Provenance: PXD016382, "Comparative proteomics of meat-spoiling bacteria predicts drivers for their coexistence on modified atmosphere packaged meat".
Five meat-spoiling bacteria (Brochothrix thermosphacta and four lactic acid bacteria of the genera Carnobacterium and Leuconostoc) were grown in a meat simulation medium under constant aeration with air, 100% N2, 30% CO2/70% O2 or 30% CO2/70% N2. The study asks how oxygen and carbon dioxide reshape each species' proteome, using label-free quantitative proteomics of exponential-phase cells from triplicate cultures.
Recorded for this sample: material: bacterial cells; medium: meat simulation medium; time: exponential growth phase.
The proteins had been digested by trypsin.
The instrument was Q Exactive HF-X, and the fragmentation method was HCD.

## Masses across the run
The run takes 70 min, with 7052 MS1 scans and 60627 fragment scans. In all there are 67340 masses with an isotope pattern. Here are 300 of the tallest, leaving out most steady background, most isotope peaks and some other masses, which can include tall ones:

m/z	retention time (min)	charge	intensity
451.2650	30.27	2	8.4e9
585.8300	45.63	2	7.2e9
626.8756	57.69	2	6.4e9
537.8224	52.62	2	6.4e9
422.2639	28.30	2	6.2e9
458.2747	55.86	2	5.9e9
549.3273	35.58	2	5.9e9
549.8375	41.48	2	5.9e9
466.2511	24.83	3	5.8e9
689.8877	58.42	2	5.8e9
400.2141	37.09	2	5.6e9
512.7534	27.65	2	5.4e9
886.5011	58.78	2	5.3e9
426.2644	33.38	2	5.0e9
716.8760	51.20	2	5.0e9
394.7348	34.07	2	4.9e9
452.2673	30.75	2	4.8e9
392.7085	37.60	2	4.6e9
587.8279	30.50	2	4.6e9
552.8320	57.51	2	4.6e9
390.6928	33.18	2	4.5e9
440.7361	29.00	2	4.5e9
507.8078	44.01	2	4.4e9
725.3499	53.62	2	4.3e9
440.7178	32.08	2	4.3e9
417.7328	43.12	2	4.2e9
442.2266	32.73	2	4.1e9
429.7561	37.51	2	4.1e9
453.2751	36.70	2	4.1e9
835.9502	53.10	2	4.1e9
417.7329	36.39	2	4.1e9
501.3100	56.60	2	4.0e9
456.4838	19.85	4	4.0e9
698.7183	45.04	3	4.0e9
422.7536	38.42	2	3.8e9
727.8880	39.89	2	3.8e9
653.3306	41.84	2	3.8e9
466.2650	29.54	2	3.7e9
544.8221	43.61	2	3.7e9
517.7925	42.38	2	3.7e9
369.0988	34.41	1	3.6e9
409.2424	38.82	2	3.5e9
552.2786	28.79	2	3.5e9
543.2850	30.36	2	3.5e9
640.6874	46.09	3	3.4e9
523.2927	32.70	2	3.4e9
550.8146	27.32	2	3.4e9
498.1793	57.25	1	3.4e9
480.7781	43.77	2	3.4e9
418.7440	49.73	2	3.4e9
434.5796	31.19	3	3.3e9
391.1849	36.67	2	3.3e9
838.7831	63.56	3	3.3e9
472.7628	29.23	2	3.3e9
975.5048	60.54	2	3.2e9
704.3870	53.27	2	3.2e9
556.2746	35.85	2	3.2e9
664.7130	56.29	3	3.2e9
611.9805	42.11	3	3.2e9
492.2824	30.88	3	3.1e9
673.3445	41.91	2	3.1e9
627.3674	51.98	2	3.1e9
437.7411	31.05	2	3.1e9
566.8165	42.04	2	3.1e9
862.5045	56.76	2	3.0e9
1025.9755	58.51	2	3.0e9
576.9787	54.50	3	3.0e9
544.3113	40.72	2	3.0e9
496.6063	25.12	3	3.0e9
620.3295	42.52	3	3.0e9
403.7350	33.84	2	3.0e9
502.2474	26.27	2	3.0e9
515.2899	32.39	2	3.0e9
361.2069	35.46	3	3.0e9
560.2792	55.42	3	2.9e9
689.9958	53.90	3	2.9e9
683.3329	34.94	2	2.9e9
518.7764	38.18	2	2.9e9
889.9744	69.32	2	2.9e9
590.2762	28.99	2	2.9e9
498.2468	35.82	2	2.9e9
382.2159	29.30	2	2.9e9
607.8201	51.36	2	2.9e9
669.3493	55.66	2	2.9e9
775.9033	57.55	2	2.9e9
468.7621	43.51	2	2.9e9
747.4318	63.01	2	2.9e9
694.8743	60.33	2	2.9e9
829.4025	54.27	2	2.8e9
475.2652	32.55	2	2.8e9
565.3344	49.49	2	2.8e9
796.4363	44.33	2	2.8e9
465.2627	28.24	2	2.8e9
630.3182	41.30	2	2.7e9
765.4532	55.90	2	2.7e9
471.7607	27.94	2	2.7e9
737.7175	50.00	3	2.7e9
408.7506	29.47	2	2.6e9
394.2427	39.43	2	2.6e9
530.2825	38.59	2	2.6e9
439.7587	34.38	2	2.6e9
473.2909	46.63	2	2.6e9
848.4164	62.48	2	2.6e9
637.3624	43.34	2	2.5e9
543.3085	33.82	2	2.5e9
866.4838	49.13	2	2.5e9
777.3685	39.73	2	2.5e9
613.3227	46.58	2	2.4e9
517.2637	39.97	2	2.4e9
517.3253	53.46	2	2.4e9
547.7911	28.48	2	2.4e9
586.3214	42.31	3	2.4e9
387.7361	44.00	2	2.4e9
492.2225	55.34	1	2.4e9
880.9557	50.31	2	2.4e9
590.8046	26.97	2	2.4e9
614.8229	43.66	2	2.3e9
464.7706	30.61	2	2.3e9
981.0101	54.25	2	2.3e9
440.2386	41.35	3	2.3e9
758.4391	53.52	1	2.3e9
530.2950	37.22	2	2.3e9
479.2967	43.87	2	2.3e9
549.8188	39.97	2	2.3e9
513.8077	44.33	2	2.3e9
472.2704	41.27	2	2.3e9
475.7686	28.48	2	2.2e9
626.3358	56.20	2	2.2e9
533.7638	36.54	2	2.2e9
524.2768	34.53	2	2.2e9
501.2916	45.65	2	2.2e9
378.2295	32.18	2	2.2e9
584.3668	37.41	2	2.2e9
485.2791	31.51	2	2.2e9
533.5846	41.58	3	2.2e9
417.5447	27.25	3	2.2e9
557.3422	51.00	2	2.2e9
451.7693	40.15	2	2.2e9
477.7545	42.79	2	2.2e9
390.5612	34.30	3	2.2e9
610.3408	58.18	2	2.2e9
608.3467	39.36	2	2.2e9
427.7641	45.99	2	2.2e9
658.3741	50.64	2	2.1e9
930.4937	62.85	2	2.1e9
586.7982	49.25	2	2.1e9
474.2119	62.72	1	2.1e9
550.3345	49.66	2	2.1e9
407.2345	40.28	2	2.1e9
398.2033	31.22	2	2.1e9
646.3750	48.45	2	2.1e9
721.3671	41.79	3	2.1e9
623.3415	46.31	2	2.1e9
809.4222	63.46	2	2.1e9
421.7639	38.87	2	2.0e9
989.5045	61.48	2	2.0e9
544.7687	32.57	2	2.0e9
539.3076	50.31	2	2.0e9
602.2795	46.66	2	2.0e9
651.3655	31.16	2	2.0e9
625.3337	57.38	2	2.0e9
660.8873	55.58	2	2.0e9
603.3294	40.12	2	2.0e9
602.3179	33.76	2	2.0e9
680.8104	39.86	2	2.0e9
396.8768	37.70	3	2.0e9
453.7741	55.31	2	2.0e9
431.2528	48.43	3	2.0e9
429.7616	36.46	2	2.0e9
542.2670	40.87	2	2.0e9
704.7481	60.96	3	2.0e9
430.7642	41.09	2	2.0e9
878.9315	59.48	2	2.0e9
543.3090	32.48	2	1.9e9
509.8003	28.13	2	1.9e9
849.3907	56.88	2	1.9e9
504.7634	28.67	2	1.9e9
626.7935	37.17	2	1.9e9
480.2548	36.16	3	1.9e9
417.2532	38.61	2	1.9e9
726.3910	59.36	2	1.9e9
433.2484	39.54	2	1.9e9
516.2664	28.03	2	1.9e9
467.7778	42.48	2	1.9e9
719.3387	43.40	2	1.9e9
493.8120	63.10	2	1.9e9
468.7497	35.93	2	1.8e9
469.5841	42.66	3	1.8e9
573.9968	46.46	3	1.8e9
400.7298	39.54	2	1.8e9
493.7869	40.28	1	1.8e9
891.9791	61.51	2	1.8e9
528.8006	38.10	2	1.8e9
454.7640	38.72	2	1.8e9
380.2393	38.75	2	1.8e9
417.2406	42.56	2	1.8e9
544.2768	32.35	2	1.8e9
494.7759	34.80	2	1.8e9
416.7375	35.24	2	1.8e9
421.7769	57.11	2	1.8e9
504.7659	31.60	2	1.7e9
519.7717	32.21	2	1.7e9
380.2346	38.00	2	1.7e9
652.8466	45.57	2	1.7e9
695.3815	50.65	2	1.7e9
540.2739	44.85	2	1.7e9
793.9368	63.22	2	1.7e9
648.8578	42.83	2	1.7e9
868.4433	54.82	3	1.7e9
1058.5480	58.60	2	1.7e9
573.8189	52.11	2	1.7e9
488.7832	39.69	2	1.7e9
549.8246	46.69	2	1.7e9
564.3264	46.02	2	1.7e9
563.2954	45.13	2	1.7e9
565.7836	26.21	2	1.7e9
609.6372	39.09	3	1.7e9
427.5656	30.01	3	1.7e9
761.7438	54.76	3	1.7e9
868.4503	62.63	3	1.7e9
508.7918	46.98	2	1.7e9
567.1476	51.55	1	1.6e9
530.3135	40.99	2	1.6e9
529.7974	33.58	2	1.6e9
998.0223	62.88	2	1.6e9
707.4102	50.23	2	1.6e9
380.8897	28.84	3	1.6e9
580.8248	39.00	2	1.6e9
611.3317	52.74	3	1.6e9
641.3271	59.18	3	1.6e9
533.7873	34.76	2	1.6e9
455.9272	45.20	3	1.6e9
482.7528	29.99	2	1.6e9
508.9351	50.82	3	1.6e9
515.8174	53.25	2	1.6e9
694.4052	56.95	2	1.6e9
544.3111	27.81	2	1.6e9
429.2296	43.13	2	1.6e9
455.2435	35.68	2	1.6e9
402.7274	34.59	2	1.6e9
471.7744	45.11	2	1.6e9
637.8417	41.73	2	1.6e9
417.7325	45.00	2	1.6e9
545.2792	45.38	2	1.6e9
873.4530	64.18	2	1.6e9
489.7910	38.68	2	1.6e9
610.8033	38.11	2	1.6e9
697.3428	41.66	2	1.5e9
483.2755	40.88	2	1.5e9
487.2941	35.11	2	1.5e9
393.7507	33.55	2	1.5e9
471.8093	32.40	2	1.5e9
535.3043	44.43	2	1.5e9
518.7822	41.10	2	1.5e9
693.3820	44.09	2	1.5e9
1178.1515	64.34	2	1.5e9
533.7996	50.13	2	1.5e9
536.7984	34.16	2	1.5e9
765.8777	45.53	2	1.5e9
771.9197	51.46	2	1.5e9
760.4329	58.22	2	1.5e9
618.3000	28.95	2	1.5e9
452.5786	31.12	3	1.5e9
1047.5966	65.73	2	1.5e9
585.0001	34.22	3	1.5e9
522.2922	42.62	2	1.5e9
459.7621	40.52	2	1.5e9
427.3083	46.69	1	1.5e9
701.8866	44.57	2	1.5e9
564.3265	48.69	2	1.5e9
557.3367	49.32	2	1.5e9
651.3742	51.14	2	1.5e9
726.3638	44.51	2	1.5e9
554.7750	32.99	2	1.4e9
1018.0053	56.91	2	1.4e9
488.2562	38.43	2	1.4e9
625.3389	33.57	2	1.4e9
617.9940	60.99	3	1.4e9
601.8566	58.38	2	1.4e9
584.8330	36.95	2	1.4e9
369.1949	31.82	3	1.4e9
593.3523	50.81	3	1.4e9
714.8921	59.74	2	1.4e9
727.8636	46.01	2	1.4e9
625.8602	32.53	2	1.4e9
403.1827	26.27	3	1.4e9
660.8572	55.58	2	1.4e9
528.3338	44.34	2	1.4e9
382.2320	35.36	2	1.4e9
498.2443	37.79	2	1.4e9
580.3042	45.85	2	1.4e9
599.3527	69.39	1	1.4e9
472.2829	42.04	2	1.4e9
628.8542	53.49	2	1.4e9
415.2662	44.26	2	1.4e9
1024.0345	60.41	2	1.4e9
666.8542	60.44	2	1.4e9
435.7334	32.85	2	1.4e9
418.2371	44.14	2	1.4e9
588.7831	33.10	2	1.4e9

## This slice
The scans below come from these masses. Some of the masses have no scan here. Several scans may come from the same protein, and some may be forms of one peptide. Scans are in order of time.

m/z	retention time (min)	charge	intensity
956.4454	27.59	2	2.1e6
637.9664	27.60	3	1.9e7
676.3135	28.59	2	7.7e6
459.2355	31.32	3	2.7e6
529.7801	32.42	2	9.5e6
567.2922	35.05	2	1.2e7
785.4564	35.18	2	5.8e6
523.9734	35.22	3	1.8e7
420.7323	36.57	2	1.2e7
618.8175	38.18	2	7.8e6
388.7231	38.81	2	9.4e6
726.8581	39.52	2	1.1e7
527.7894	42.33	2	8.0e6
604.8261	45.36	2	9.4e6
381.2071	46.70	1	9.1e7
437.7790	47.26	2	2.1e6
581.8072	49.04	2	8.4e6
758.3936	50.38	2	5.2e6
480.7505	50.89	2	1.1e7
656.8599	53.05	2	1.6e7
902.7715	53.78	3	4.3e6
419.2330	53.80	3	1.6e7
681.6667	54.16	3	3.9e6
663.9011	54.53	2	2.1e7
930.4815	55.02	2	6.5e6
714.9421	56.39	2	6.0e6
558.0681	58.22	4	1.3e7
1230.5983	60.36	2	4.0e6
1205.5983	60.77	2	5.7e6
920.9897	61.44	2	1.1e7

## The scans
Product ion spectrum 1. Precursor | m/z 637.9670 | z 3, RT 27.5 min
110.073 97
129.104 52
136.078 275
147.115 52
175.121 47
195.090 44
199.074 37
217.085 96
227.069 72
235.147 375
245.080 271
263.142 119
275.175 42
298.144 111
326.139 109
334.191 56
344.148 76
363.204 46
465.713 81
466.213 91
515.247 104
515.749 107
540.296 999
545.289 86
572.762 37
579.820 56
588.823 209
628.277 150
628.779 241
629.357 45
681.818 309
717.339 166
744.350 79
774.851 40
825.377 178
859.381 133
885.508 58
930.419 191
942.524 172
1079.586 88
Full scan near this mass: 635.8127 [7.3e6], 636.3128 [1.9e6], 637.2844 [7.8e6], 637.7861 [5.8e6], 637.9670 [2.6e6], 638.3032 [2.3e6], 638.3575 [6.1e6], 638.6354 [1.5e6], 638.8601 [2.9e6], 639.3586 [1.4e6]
Labelled peaks: y1 (175.121) | y3 (363.204) | y12(2+) (681.818) | y13(2+) (717.339) | y14(2+) (774.851) | y15(2+) (825.377) | b2 (263.142) | a2 (235.147) | APE internal (298.144) | imm. Y (136.078)
Best candidate: YVTDAPEANDEKTDSTR
Confidence: 90%
From: a variant or close relative of LTA synthase family protein (KII88_00095, A0AB35FVM8)
Likely co-fragmented peptide: VPHGGGGVVQNVR, charge 2, m/z 638.36; its peaks: b3 (334.191) | y9 (885.508) | y10 (942.524) | y11 (1079.586)

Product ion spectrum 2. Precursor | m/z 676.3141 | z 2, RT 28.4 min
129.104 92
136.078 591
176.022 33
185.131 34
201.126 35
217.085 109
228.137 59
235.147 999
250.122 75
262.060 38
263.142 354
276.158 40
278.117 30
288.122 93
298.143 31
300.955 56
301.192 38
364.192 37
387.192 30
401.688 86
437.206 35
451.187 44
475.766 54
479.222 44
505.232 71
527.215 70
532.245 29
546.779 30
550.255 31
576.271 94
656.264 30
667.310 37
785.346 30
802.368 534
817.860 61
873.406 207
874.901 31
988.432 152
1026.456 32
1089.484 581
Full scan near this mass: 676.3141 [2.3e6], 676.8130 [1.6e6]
Relative to scan 1, this peptide measures about 560.27 Da lighter. Shared peaks include scan 1's b2. Shifted by that mass, divided by the ion's charge: scan 1's y12(2+) to 401.688 (y7(2+) here), y13(2+) to 437.206 (y8(2+) here).
Labelled peaks: y2 (276.158) | y4 (505.232) | y5 (576.271) | y7 (802.368) | y7(2+) (401.688) | y8 (873.406) | y8(2+) (437.206) | y9 (988.432) | y10 (1089.484) | b2 (263.142) | b3 (364.192) | b4 (479.222) | b5 (550.255) | y1-H2O (129.104) | y7-NH3 (785.346) | b5-H2O (532.245) | a2 (235.147) | precursor-H2O(2+) (667.310) | VT internal (201.126) | TD internal (217.085) | TDA internal (288.122) | APE internal (298.143) | VTDA internal (387.192) | PEAND internal (527.215) | PEANDE internal (656.264) | imm. Y (136.078)
Best candidate: YVTDAPEANDEK
Confidence: 99%
From: a variant or close relative of LTA synthase family protein (KII88_00095, A0AB35FVM8)

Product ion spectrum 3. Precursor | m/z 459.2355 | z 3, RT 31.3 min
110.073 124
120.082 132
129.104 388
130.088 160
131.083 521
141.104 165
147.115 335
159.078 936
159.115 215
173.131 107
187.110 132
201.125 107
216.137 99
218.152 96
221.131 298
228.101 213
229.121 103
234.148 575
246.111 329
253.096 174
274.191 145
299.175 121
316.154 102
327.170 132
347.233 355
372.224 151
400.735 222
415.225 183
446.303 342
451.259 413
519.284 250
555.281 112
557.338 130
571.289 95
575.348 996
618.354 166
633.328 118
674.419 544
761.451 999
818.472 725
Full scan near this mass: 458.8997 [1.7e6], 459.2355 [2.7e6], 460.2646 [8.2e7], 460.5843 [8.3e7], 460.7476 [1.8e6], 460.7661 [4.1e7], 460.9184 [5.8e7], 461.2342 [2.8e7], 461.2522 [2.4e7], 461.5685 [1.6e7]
Labelled peaks: y1 (147.115) | y6 (633.328) | y1-H2O (129.104) | y1-NH3 (130.088) | a2 (221.131) | imm. H (110.073) | imm. F (120.082)
Best candidate: TFDHIQSGVNEK as its M+1 isotope
Confidence: 45%
From: LTA synthase family protein (KII88_00095, A0AB35FVM8), if the peptide is right

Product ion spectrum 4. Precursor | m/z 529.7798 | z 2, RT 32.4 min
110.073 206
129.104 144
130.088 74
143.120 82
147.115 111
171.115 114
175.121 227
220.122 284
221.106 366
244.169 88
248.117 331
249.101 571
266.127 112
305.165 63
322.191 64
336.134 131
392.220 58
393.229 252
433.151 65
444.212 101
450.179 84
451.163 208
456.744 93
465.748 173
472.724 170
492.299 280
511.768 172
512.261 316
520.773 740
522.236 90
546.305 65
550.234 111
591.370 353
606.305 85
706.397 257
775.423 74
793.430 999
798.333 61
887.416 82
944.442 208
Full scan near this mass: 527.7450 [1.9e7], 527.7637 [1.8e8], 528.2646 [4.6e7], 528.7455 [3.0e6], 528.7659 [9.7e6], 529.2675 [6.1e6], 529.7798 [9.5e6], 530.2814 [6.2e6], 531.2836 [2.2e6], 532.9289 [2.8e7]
Labelled peaks: y1 (175.121) | y2 (322.191) | y3 (393.229) | y4 (492.299) | y5 (591.370) | y6 (706.397) | y7 (793.430) | y8(2+) (465.748) | b2 (266.127) | y2-NH3 (305.165) | y7-H2O (775.423) | y8-H2O(2+) (456.744) | b2-H2O (248.117) | b2-NH3 (249.101) | b3-NH3 (336.134) | b4-H2O (450.179) | b4-NH3 (451.163) | b5-NH3 (550.234) | precursor-H2O(2+) (520.773) | VA-CO internal (143.120) | VA internal (171.115) | imm. H (110.073)
Best candidate: QHSDVVAFR
Confidence: 99%
From: LTA synthase family protein (KII88_00095, A0AB35FVM8)

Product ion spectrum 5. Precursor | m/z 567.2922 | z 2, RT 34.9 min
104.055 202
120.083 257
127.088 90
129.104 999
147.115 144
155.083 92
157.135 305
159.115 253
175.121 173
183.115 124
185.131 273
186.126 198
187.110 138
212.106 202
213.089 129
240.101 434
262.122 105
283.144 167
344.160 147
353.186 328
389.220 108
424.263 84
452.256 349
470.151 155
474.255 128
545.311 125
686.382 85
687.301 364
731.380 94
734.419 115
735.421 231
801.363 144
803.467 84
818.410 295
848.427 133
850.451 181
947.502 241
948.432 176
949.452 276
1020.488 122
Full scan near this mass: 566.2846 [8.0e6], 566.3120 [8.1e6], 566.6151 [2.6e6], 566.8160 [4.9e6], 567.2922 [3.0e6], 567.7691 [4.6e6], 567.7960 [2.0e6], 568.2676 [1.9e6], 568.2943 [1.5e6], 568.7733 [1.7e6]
Labelled peaks: y1 (147.115) | y3 (389.220) | y6 (731.380) | y7 (818.410) | y8 (949.452) | y9 (1020.488) | b2 (185.131) | y1-H2O (129.104) | a2 (157.135) | imm. M (104.055)
Best candidate: LAMSDNLNQK
Confidence: 99%
From: LTA synthase family protein (KII88_00095, A0AB35FVM8)

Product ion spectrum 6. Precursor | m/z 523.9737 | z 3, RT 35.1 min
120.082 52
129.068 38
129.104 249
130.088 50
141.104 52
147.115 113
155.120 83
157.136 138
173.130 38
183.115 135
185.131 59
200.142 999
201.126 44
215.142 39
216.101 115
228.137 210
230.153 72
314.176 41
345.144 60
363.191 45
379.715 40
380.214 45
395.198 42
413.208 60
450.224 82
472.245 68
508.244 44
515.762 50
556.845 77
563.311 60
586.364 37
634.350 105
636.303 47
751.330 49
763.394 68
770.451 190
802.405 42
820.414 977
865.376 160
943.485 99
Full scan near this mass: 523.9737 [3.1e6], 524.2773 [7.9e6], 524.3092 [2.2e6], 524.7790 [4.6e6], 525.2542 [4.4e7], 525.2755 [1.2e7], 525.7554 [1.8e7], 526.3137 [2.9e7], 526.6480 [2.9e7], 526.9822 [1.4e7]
Labelled peaks: y1 (147.115) | y5 (586.364) | y7 (770.451) | y10(2+) (556.845) | b2 (216.101) | b3 (345.144) | y1-H2O (129.104) | y1-NH3 (130.088)
Best candidate: TNEIITKPSPTLQK
Confidence: 90%
From: LTA synthase family protein (KII88_00095, A0AB35FVM8)
Likely co-fragmented peptide: NIGEALSSEK, charge 2, m/z 524.28; its peaks: b2 (228.137) | y3 (363.191) | y4 (450.224) | y5 (563.311) | y6 (634.350) | y7 (763.394) | y8 (820.414)

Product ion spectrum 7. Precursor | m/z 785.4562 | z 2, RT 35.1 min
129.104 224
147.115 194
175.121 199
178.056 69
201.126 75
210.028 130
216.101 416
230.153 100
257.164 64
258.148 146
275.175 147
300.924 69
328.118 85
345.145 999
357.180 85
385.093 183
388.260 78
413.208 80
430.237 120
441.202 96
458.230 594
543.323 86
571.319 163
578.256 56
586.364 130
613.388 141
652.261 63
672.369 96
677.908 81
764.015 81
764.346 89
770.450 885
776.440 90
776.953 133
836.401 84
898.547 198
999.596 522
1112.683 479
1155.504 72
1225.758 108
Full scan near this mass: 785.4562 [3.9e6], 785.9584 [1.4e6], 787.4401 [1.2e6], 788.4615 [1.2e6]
Same neutral mass as scan 6, at another charge and at about the same time. Recurring here: scan 6's b2, b3, y1, y5 and y7.
Labelled peaks: y1 (147.115) | y2 (275.175) | y3 (388.260) | y5 (586.364) | y7 (770.450) | y8 (898.547) | y9 (999.596) | y10 (1112.683) | y11 (1225.758) | y11(2+) (613.388) | y12(2+) (677.908) | b2 (216.101) | b3 (345.145) | b4 (458.230) | b5 (571.319) | b6 (672.369) | y1-H2O (129.104) | y2-H2O (257.164) | y2-NH3 (258.148) | b3-NH3 (328.118) | b4-NH3 (441.202) | a4 (430.237) | a5 (543.323) | TK internal (230.153) | NEI internal (357.180)
Best candidate: TNEIITKPSPTLQK
Confidence: 99%
From: LTA synthase family protein (KII88_00095, A0AB35FVM8)

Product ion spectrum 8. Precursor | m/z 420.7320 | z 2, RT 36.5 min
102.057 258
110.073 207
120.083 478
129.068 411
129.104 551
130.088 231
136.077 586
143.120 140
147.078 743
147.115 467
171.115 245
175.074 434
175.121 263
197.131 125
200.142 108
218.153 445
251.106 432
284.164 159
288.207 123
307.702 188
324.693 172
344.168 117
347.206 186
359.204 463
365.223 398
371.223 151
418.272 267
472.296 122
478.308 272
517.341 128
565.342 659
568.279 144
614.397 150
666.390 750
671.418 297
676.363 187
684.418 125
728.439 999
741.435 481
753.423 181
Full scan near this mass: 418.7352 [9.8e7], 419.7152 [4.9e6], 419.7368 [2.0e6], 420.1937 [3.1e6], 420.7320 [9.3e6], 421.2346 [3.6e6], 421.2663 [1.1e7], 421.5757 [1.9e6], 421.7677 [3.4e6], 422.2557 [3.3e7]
Labelled peaks: y1 (147.115) | y2 (218.153) | y3 (365.223) | y4 (478.308) | y5 (565.342) | y6 (666.390) | y7 (753.423) | b2 (175.074) | y1-H2O (129.104) | y1-NH3 (130.088) | y2-H2O (200.142) | y6-H2O(2+) (324.693) | a2 (147.078) | imm. F (120.083)
Best candidate: SSTSLFAK
Confidence: 99%
From: LTA synthase family protein (KII88_00095, A0AB35FVM8)
Likely co-fragmented peptide: LGGPVSIAK, charge 2, m/z 421.27; its peaks: b2 (171.115) | y4 (418.272) | y5 (517.341) | y6 (614.397) | y7 (671.418) | y8 (728.439)

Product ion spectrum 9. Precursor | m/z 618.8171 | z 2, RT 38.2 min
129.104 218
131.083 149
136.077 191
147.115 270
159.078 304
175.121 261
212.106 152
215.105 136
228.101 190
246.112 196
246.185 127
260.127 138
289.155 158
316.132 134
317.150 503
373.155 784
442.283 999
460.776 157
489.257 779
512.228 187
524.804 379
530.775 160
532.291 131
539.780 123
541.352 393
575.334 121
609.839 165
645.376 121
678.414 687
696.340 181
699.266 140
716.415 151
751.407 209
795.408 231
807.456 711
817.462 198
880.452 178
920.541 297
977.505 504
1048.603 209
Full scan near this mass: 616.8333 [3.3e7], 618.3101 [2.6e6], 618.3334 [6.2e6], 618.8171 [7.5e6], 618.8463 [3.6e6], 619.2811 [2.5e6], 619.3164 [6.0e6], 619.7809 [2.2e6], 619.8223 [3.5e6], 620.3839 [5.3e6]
Labelled peaks: y1 (147.115) | y2 (246.185) | y6 (751.407) | y7 (880.452) | y8 (977.505) | y8(2+) (489.257) | y9(2+) (539.780) | b2 (159.078) | b3 (260.127) | y1-H2O (129.104) | y9-H2O(2+) (530.775) | a2 (131.083)
Best candidate: SATPEEFTQVK
Confidence: 99%
From: LTA synthase family protein (KII88_00095, A0AB35FVM8)

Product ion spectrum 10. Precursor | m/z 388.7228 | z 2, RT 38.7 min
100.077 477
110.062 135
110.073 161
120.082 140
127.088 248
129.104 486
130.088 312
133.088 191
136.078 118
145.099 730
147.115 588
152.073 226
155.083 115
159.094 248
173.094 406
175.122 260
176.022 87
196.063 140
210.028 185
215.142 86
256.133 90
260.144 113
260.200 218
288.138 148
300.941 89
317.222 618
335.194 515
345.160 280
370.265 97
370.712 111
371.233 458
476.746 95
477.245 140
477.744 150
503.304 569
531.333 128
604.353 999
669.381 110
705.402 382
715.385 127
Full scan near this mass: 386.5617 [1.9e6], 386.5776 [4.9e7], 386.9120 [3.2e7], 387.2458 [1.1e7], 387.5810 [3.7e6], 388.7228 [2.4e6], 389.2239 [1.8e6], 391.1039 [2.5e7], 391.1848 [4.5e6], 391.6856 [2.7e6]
Labelled peaks: y1 (147.115) | y2 (260.200) | y3 (317.222) | y4 (503.304) | y5 (604.353) | y6 (705.402) | b2 (173.094) | y1-H2O (129.104) | y1-NH3 (130.088) | b2-H2O (155.083) | b3-H2O (256.133) | a2 (145.099) | TW-CO internal (260.144) | TW internal (288.138) | TWG internal (345.160) | imm. W (159.094)
Best candidate: ATTWGLK
Confidence: 99%
From: LTA synthase family protein (KII88_00095, A0AB35FVM8)

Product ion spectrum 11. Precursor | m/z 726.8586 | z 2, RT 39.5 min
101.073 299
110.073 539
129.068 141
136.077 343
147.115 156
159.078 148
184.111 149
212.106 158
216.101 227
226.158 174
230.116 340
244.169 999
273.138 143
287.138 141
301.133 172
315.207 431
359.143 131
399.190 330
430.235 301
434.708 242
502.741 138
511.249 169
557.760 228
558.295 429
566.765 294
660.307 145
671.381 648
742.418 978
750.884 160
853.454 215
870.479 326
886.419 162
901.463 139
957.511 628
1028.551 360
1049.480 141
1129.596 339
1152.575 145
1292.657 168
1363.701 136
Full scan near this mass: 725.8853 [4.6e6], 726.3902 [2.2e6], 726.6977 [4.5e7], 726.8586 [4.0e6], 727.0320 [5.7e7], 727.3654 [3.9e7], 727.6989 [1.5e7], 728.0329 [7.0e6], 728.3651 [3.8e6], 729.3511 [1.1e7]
Labelled peaks: y1 (147.115) | y10 (1152.575) | b2 (301.133) | a2 (273.138) | imm. H (110.073) | imm. Y (136.077)
Best candidate: HYANINPEFYGK
Confidence: 60%
From: LTA synthase family protein (KII88_00095, A0AB35FVM8), if the peptide is right

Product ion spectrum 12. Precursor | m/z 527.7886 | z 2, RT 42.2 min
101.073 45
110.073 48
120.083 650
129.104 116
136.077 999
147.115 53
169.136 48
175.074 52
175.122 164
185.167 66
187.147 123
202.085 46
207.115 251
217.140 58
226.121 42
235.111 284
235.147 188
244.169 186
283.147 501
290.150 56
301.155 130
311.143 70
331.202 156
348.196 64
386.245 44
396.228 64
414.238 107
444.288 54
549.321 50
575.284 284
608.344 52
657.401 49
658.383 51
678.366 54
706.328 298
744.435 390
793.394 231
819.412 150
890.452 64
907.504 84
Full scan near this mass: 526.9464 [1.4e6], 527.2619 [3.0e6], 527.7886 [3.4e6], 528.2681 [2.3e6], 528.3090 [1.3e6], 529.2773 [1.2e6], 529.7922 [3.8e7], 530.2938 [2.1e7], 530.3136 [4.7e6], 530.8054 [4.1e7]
Labelled peaks: y1 (147.115) | y2 (244.169) | y3 (331.202) | y4 (444.288) | y6 (657.401) | y7 (744.435) | y8 (907.504) | b2 (311.143) | y1-H2O (129.104) | b7-H2O (793.394) | b8-H2O (890.452) | a2 (283.147) | SN internal (202.085) | SNV internal (301.155) | SNVL internal (414.238) | imm. F (120.083) | imm. Y (136.077)
Best candidate: FYSNVLSPK
Confidence: 99%
From: LTA synthase family protein (KII88_00095, A0AB35FVM8)

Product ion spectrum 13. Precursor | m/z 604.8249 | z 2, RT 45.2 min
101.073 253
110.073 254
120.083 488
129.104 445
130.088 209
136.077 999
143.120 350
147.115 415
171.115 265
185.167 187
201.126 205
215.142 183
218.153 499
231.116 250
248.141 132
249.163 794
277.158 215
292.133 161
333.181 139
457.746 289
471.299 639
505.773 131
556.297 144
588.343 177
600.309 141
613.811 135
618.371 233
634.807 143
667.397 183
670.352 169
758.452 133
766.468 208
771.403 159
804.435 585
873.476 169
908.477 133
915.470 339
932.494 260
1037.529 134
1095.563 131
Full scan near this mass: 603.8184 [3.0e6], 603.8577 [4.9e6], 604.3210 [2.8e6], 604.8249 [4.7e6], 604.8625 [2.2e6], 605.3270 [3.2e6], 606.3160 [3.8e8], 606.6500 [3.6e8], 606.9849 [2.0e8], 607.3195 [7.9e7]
Labelled peaks: y1 (147.115) | y4 (471.299) | y5 (618.371) | y7 (804.435) | y8 (932.494) | y9 (1095.563) | b2 (277.158) | y1-H2O (129.104) | y1-NH3 (130.088) | y8-NH3 (915.470) | y8-H2O(2+) (457.746) | a2 (249.163) | YQ internal (292.133) | imm. Q (101.073) | imm. F (120.083) | imm. Y (136.077)
Best candidate: IYQGEFPNLK
Confidence: 99%
From: GntR family transcriptional regulator (KII88_08425, A0AB35G174)

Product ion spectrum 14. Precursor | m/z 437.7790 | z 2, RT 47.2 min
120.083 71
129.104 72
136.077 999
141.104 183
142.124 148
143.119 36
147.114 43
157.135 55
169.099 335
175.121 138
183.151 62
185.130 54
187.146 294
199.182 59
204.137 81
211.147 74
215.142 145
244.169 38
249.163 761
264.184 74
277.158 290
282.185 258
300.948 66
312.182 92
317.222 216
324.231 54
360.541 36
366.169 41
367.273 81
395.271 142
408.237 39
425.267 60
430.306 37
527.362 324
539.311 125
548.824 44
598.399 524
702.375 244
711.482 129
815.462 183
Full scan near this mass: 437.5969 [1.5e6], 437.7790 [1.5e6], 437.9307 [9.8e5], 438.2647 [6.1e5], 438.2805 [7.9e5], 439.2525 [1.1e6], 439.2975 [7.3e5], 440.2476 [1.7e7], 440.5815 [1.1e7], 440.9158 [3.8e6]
Labelled peaks: y1 (147.114) | y2 (204.137) | y3 (317.222) | y4 (430.306) | y5 (527.362) | y5(2+) (264.184) | y6 (598.399) | y7 (711.482) | b2 (277.158) | y1-H2O (129.104) | a2 (249.163) | AP-CO internal (141.104) | LA-CO internal (157.135) | AP internal (169.099) | PI-CO internal (183.151) | LA internal (185.130) | PI internal (211.147) | LAP internal (282.185) | PIL internal (324.231) | LAPI internal (395.271) | imm. Y (136.077)
Best candidate: YLAPILGK
Confidence: 99%
From: LTA synthase family protein (KII88_00095, A0AB35FVM8)
Likely co-fragmented peptide: ITPALLYNIHR, charge 3, m/z 437.60; its peaks: y1 (175.121) | b2 (215.142) | y2 (312.182) | y3 (425.267) | y4 (539.311) | y5 (702.375) | y6 (815.462)

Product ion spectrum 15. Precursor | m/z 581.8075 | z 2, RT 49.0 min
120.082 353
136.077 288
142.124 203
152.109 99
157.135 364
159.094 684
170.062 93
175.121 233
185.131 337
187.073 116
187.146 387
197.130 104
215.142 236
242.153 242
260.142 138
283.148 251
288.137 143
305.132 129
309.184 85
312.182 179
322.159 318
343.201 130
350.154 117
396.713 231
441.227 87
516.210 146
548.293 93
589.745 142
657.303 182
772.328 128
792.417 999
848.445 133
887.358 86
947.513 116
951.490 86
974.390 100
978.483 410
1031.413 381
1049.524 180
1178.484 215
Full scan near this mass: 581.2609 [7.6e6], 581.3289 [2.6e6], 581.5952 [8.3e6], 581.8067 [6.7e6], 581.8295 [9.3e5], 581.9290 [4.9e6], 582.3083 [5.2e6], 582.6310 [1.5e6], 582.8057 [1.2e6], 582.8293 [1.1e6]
Labelled peaks: y1 (175.121) | y4 (548.293) | y6 (792.417) | y6(2+) (396.713) | y8 (978.483) | y9 (1049.524) | b2 (185.131) | b3 (242.153) | a2 (157.135) | imm. F (120.082)
Best candidate: LAGEPFMIER
Confidence: 99%
From: GntR family transcriptional regulator (KII88_08425, A0AB35G174)
Likely co-fragmented peptide: LTWYFGSDDSEEHR, charge 3, m/z 581.26; its peaks: b2 (215.142) | y2 (312.182) | y3 (441.227) | y5 (657.303) | y6 (772.328) | y7 (887.358) | y8 (974.390) | y9 (1031.413) | y10 (1178.484)

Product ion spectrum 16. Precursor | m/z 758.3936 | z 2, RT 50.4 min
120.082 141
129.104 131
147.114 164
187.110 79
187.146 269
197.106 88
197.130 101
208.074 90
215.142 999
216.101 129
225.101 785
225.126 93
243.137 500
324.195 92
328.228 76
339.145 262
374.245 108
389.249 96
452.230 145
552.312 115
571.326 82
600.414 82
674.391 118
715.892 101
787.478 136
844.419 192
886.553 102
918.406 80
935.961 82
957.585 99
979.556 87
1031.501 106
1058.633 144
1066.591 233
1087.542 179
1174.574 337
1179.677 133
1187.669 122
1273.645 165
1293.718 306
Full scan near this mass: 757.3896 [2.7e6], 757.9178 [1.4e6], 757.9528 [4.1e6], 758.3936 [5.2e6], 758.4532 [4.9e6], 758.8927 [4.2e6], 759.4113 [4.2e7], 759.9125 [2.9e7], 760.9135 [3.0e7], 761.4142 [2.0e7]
Labelled peaks: y1 (147.114) | y4 (552.312) | y6 (844.419) | y9 (1087.542) | y10 (1174.574) | y11 (1273.645) | b2 (243.137) | y1-H2O (129.104) | b2-H2O (225.126) | b3-H2O (324.195) | a2 (215.142)
Best candidate: EIVSGSVYEYIEK
Confidence: 99%
From: GntR family transcriptional regulator (KII88_08425, A0AB35G174)
Likely co-fragmented peptide: TLLETAVIAVDNKK, charge 2, m/z 757.96; its peaks: b3 (328.228) | y6 (674.391) | y7 (787.478) | y9 (957.585) | y10 (1058.633) | y11 (1187.669)

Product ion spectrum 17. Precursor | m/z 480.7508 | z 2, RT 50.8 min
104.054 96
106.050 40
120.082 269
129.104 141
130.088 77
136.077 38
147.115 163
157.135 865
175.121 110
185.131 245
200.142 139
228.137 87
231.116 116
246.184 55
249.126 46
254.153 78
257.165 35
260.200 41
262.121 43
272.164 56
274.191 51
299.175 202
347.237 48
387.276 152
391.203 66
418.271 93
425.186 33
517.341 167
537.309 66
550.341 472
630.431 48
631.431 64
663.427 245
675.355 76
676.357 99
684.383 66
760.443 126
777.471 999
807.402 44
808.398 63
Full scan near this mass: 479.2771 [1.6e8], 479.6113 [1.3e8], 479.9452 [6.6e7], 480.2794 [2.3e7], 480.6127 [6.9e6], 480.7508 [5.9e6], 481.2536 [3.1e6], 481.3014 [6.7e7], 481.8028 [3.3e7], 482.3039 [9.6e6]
Labelled peaks: y1 (147.115) | y2 (260.200) | y4 (537.309) | y5 (684.383) | y1-H2O (129.104) | y1-NH3 (130.088) | a2 (249.126) | imm. F (120.082) | imm. Y (136.077)
Best candidate: EFFNYLK
Confidence: 90%
From: LTA synthase family protein (KII88_00095, A0AB35FVM8)

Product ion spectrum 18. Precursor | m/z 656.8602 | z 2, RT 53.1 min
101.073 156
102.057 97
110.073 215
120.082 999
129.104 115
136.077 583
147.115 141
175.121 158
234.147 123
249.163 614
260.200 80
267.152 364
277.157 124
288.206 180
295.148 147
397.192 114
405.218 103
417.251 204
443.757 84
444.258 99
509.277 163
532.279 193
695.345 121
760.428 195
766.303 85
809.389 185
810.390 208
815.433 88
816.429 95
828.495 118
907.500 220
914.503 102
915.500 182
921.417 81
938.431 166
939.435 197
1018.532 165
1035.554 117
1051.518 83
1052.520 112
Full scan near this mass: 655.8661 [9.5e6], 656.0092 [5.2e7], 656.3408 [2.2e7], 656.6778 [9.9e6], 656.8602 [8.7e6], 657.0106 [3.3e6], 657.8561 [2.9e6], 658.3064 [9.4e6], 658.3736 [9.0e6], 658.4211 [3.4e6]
Labelled peaks: y1 (147.115) | y2 (234.147) | y7 (760.428) | y8 (907.500) | y9 (1035.554) | b2 (277.157) | b3 (405.218) | y1-H2O (129.104) | y9-NH3 (1018.532) | y9-H2O(2+) (509.277) | a2 (249.163) | imm. Q (101.073) | imm. F (120.082) | imm. Y (136.077)
Best candidate: YIQFGQDLLSK as its M+1 isotope
Confidence: 99%
From: LTA synthase family protein (KII88_00095, A0AB35FVM8)

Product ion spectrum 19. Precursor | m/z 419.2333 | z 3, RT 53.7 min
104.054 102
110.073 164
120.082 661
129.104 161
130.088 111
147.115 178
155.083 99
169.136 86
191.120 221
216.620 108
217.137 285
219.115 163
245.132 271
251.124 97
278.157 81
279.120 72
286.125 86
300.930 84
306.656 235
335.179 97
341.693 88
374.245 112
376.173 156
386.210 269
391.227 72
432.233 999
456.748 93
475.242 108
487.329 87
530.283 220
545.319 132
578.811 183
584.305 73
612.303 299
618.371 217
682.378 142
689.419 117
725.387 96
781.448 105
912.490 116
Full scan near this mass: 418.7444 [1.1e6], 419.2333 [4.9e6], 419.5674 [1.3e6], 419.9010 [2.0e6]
Labelled peaks: y1 (147.115) | y2 (278.157) | y3 (335.179) | y4 (432.233) | y4(2+) (216.620) | y5 (545.319) | y6 (682.378) | y6(2+) (341.693) | y7 (781.448) | y7(2+) (391.227) | y8 (912.490) | y8(2+) (456.748) | y9(2+) (530.283) | y10(2+) (578.811) | y10(3+) (386.210) | b4 (475.242) | y1-H2O (129.104) | y1-NH3 (130.088) | a2 (169.136) | PG internal (155.083) | PF-CO internal (217.137) | PF internal (245.132) | FM-CO internal (251.124) | FM internal (279.120) | PGM internal (286.125) | PFM internal (376.173) | PFMVH internal (612.303) | PFMVHI internal (725.387) | imm. M (104.054) | imm. H (110.073) | imm. F (120.082)
Best candidate: VPFMVHIPGMK
Confidence: 99%
From: LTA synthase family protein (KII88_00095, A0AB35FVM8)

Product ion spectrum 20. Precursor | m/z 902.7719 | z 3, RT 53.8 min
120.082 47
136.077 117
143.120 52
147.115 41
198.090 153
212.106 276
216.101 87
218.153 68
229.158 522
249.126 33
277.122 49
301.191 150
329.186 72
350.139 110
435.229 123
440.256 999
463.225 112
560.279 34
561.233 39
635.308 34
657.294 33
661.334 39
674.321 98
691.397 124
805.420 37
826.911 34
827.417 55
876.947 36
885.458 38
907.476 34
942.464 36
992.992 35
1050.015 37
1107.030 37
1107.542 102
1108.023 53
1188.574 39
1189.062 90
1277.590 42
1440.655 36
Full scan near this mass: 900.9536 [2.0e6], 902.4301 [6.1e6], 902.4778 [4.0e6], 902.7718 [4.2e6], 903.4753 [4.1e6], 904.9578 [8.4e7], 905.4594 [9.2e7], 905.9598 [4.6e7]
Labelled peaks: y1 (147.115) | y2 (218.153) | y6 (635.308) | y8 (805.420) | y12 (1277.590) | y13 (1440.655) | y15(2+) (826.911) | y20(2+) (1107.030) | b3 (216.101) | b4 (329.186) | b3-H2O (198.090) | a4 (301.191) | imm. Y (136.077) | y15(2+) M+1 (827.417)
Best candidate: ASGLYDNTMVVLYGDHYGISNTDAK as its M+2 isotope
Confidence: 90%
From: LTA synthase family protein (KII88_00095, A0AB35FVM8)

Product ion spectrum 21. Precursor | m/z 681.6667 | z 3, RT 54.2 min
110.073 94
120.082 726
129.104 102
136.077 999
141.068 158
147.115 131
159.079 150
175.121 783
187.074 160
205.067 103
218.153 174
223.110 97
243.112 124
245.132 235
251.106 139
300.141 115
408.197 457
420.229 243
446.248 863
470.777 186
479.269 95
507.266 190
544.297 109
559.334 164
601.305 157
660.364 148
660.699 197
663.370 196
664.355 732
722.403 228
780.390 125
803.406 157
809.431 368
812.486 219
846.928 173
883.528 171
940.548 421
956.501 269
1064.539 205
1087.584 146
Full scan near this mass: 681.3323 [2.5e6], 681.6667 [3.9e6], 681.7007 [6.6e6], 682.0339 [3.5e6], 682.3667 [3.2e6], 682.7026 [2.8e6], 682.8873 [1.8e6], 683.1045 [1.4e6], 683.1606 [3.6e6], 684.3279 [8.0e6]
Labelled peaks: y1 (175.121) | y6 (780.390) | y9 (1064.539) | y10(2+) (601.305) | y14(2+) (803.406) | y15(2+) (846.928) | b2 (187.074) | a2 (159.079) | imm. H (110.073) | imm. F (120.082) | imm. Y (136.077)
Best candidate: ADYSSAVFHGNLGTFWNR as its M+1 isotope
Confidence: 90%
From: LTA synthase family protein (KII88_00095, A0AB35FVM8)

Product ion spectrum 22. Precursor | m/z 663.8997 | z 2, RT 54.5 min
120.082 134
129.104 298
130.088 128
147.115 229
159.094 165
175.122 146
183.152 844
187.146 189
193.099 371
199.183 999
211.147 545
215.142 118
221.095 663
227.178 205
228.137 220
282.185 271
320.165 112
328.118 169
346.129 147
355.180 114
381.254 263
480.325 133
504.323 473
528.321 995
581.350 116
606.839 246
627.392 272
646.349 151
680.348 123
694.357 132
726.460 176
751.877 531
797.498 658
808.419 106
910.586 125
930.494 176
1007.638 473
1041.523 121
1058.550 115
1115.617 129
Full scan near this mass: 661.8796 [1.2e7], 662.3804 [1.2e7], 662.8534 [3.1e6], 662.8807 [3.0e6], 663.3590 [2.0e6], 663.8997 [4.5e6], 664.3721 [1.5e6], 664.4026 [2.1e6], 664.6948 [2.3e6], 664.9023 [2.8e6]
Labelled peaks: y1 (147.115) | y5 (528.321) | y6 (627.392) | y7 (726.460) | y8 (797.498) | y9 (910.586) | y10 (1007.638) | y10(2+) (504.323) | b2 (221.095) | b3 (320.165) | y1-H2O (129.104) | y1-NH3 (130.088) | a2 (193.099) | PI-CO internal (183.152) | PI internal (211.147) | LN internal (228.137) | PIA internal (282.185) | VPIA internal (381.254) | PIAVV internal (480.325)
Best candidate: GYVPIAVVPGLNK
Confidence: 99%
From: GntR family transcriptional regulator (KII88_08425, A0AB35G174)

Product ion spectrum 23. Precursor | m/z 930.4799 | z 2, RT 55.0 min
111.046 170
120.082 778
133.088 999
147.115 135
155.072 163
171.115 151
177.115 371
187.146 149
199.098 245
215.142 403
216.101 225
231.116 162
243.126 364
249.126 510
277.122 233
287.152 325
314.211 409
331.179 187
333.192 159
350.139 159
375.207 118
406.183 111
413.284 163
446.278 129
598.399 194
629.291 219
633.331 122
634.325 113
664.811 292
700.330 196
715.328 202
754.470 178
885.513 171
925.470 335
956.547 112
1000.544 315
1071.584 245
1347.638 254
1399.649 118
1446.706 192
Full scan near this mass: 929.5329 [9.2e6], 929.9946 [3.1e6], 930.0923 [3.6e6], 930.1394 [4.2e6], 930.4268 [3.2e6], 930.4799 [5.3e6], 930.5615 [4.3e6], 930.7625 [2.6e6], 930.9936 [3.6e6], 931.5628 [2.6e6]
Labelled peaks: y7 (754.470) | y8 (885.513) | y9 (956.547) | b2 (171.115) | b6 (629.291) | imm. F (120.082)
Best candidate: LGNDQTFQAMPAILGQR
Confidence: 90%
From: LTA synthase family protein (KII88_00095, A0AB35FVM8)
Likely co-fragmented peptide: TLVVVDEDNENAILSAR, charge 2, m/z 929.49; its peaks: b2 (215.142) | b3 (314.211) | y3 (333.192) | b4 (413.284) | y4 (446.278)

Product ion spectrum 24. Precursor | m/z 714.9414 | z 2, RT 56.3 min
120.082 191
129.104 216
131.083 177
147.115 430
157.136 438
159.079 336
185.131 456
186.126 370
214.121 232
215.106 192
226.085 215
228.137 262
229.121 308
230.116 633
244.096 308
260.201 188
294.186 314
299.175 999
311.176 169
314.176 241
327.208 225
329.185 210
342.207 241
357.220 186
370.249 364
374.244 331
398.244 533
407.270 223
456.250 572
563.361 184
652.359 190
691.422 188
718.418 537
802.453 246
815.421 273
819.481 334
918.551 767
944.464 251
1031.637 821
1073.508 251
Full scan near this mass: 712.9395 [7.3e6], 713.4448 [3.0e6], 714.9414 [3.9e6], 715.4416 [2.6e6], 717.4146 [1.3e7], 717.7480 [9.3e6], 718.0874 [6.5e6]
Labelled peaks: y1 (147.115) | y2 (294.186) | y3 (407.270) | y5 (563.361) | y6 (691.422) | y7 (819.481) | y8 (918.551) | y9 (1031.637) | b2 (185.131) | b3 (299.175) | b4 (398.244) | y1-H2O (129.104) | y7-NH3 (802.453) | a2 (157.136) | a4 (370.249) | NV-CO internal (186.126) | NV internal (214.121) | LN internal (228.137) | LNV internal (327.208) | imm. F (120.082)
Best candidate: ALNVLVQQGVIFK
Confidence: 99%
From: GntR family transcriptional regulator (KII88_08425, A0AB35G174)
Likely co-fragmented peptide: ENLEEYFMQVK, charge 2, m/z 715.35; its peaks: b2 (244.096) | y3 (374.244) | y5 (652.359) | y6 (815.421) | y7 (944.464) | y8 (1073.508)

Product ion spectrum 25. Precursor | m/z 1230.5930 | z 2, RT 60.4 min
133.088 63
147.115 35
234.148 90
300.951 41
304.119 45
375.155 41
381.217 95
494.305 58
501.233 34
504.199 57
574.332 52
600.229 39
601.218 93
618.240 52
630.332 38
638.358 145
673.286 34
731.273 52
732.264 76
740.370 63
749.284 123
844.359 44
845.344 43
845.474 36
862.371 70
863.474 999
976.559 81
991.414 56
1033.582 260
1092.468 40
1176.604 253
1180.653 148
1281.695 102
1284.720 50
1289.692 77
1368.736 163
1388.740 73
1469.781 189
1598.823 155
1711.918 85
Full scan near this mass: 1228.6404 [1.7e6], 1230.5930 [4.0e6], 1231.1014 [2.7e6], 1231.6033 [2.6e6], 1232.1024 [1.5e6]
Labelled peaks: y1 (147.115) | y2 (234.148) | y3 (381.217) | y4 (494.305) | y6 (638.358) | y8 (863.474) | y9 (976.559) | y10 (1033.582) | y11 (1180.653) | y12 (1281.695) | y13 (1368.736) | y14 (1469.781) | y15 (1598.823) | y16 (1711.918) | b3 (304.119) | b4 (375.155) | b5 (504.199) | b6 (618.240) | b7 (749.284) | b8 (862.371) | b9 (991.414) | b10 (1092.468) | b6-H2O (600.229) | b6-NH3 (601.218) | b7-H2O (731.273) | b7-NH3 (732.264) | b8-H2O (844.359) | b8-NH3 (845.344) | PQGSLF internal (630.332)
Best candidate: TSDAENMLETSTFGLPQGSLFSK
Confidence: 90%
From: LTA synthase family protein (KII88_00095, A0AB35FVM8)

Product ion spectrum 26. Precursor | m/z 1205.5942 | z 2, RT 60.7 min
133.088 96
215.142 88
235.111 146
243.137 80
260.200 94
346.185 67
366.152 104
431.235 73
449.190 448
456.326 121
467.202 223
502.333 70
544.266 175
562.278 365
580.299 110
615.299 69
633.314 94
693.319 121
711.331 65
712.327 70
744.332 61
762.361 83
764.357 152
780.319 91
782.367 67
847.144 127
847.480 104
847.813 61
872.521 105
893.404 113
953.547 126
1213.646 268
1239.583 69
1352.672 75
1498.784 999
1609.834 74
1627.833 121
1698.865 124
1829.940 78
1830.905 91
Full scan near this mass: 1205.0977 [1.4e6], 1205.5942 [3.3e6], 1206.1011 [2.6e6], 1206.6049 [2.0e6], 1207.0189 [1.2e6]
Labelled peaks: y2 (260.200) | y4 (502.333) | y7 (872.521) | y10 (1213.646) | y13 (1498.784) | y14 (1627.833) | y15 (1698.865) | b2 (235.111) | b3 (366.152) | b4 (467.202) | b6 (711.331) | b7 (782.367) | b4-H2O (449.190) | b5-H2O (562.278) | b6-H2O (693.319) | b7-H2O (764.357) | b8-H2O (893.404) | TI internal (215.142) | EL internal (243.137) | MTI internal (346.185) | PEDQEL internal (712.327)
Best candidate: SFMTIMAEPSTPEDQELLELK as its M+1 isotope
Confidence: 99%
From: GntR family transcriptional regulator (KII88_08425, A0AB35G174)

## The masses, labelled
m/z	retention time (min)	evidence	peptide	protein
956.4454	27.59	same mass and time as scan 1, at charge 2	YVTDAPEANDEKTDSTR	a variant or close relative of LTA synthase family protein (A0AB35FVM8)
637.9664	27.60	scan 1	YVTDAPEANDEKTDSTR	a variant or close relative of LTA synthase family protein (A0AB35FVM8)
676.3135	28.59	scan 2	YVTDAPEANDEK	a variant or close relative of LTA synthase family protein (A0AB35FVM8)
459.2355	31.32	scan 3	TFDHIQSGVNEK as its M+1 isotope (only a guess)	LTA synthase family protein (A0AB35FVM8), if the peptide is right
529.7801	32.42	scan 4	QHSDVVAFR	LTA synthase family protein (A0AB35FVM8)
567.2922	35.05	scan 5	LAMSDNLNQK	LTA synthase family protein (A0AB35FVM8)
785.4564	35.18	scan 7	TNEIITKPSPTLQK	LTA synthase family protein (A0AB35FVM8)
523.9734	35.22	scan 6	TNEIITKPSPTLQK	LTA synthase family protein (A0AB35FVM8)
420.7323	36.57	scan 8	SSTSLFAK	LTA synthase family protein (A0AB35FVM8)
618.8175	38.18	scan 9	SATPEEFTQVK	LTA synthase family protein (A0AB35FVM8)
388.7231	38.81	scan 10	ATTWGLK	LTA synthase family protein (A0AB35FVM8)
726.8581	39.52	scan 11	HYANINPEFYGK (uncertain)	LTA synthase family protein (A0AB35FVM8), if the peptide is right
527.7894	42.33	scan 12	FYSNVLSPK	LTA synthase family protein (A0AB35FVM8)
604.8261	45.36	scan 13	IYQGEFPNLK	GntR family transcriptional regulator (A0AB35G174)
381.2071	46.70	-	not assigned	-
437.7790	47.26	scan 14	YLAPILGK	LTA synthase family protein (A0AB35FVM8)
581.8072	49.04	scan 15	LAGEPFMIER	GntR family transcriptional regulator (A0AB35G174)
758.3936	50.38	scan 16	EIVSGSVYEYIEK	GntR family transcriptional regulator (A0AB35G174)
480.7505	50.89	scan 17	EFFNYLK	LTA synthase family protein (A0AB35FVM8)
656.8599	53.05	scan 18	YIQFGQDLLSK as its M+1 isotope	LTA synthase family protein (A0AB35FVM8)
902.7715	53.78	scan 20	ASGLYDNTMVVLYGDHYGISNTDAK as its M+2 isotope	LTA synthase family protein (A0AB35FVM8)
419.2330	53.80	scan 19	VPFMVHIPGMK	LTA synthase family protein (A0AB35FVM8)
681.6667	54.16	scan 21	ADYSSAVFHGNLGTFWNR as its M+1 isotope	LTA synthase family protein (A0AB35FVM8)
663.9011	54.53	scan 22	GYVPIAVVPGLNK	GntR family transcriptional regulator (A0AB35G174)
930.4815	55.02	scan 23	LGNDQTFQAMPAILGQR	LTA synthase family protein (A0AB35FVM8)
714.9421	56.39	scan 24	ALNVLVQQGVIFK	GntR family transcriptional regulator (A0AB35G174)
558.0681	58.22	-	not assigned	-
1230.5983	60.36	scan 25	TSDAENMLETSTFGLPQGSLFSK	LTA synthase family protein (A0AB35FVM8)
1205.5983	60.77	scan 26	SFMTIMAEPSTPEDQELLELK as its M+1 isotope	GntR family transcriptional regulator (A0AB35G174)
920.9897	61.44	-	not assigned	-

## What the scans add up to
- Scans 1, 2, 4, 5, 6, 7, 8, 9, 10, 12, 14, 17, 18, 19, 20, 21, 23 and 25: 17 peptides of LTA synthase family protein (KII88_00095, A0AB35FVM8) or of its close relatives. Scans 3 and 11 may belong here too.
- Scans 13, 15, 16, 22, 24 and 26: 6 peptides of GntR family transcriptional regulator (KII88_08425, A0AB35G174). These scans cover residues 17-26, 47-59, 135-170 and 179-199 of its 242 residues.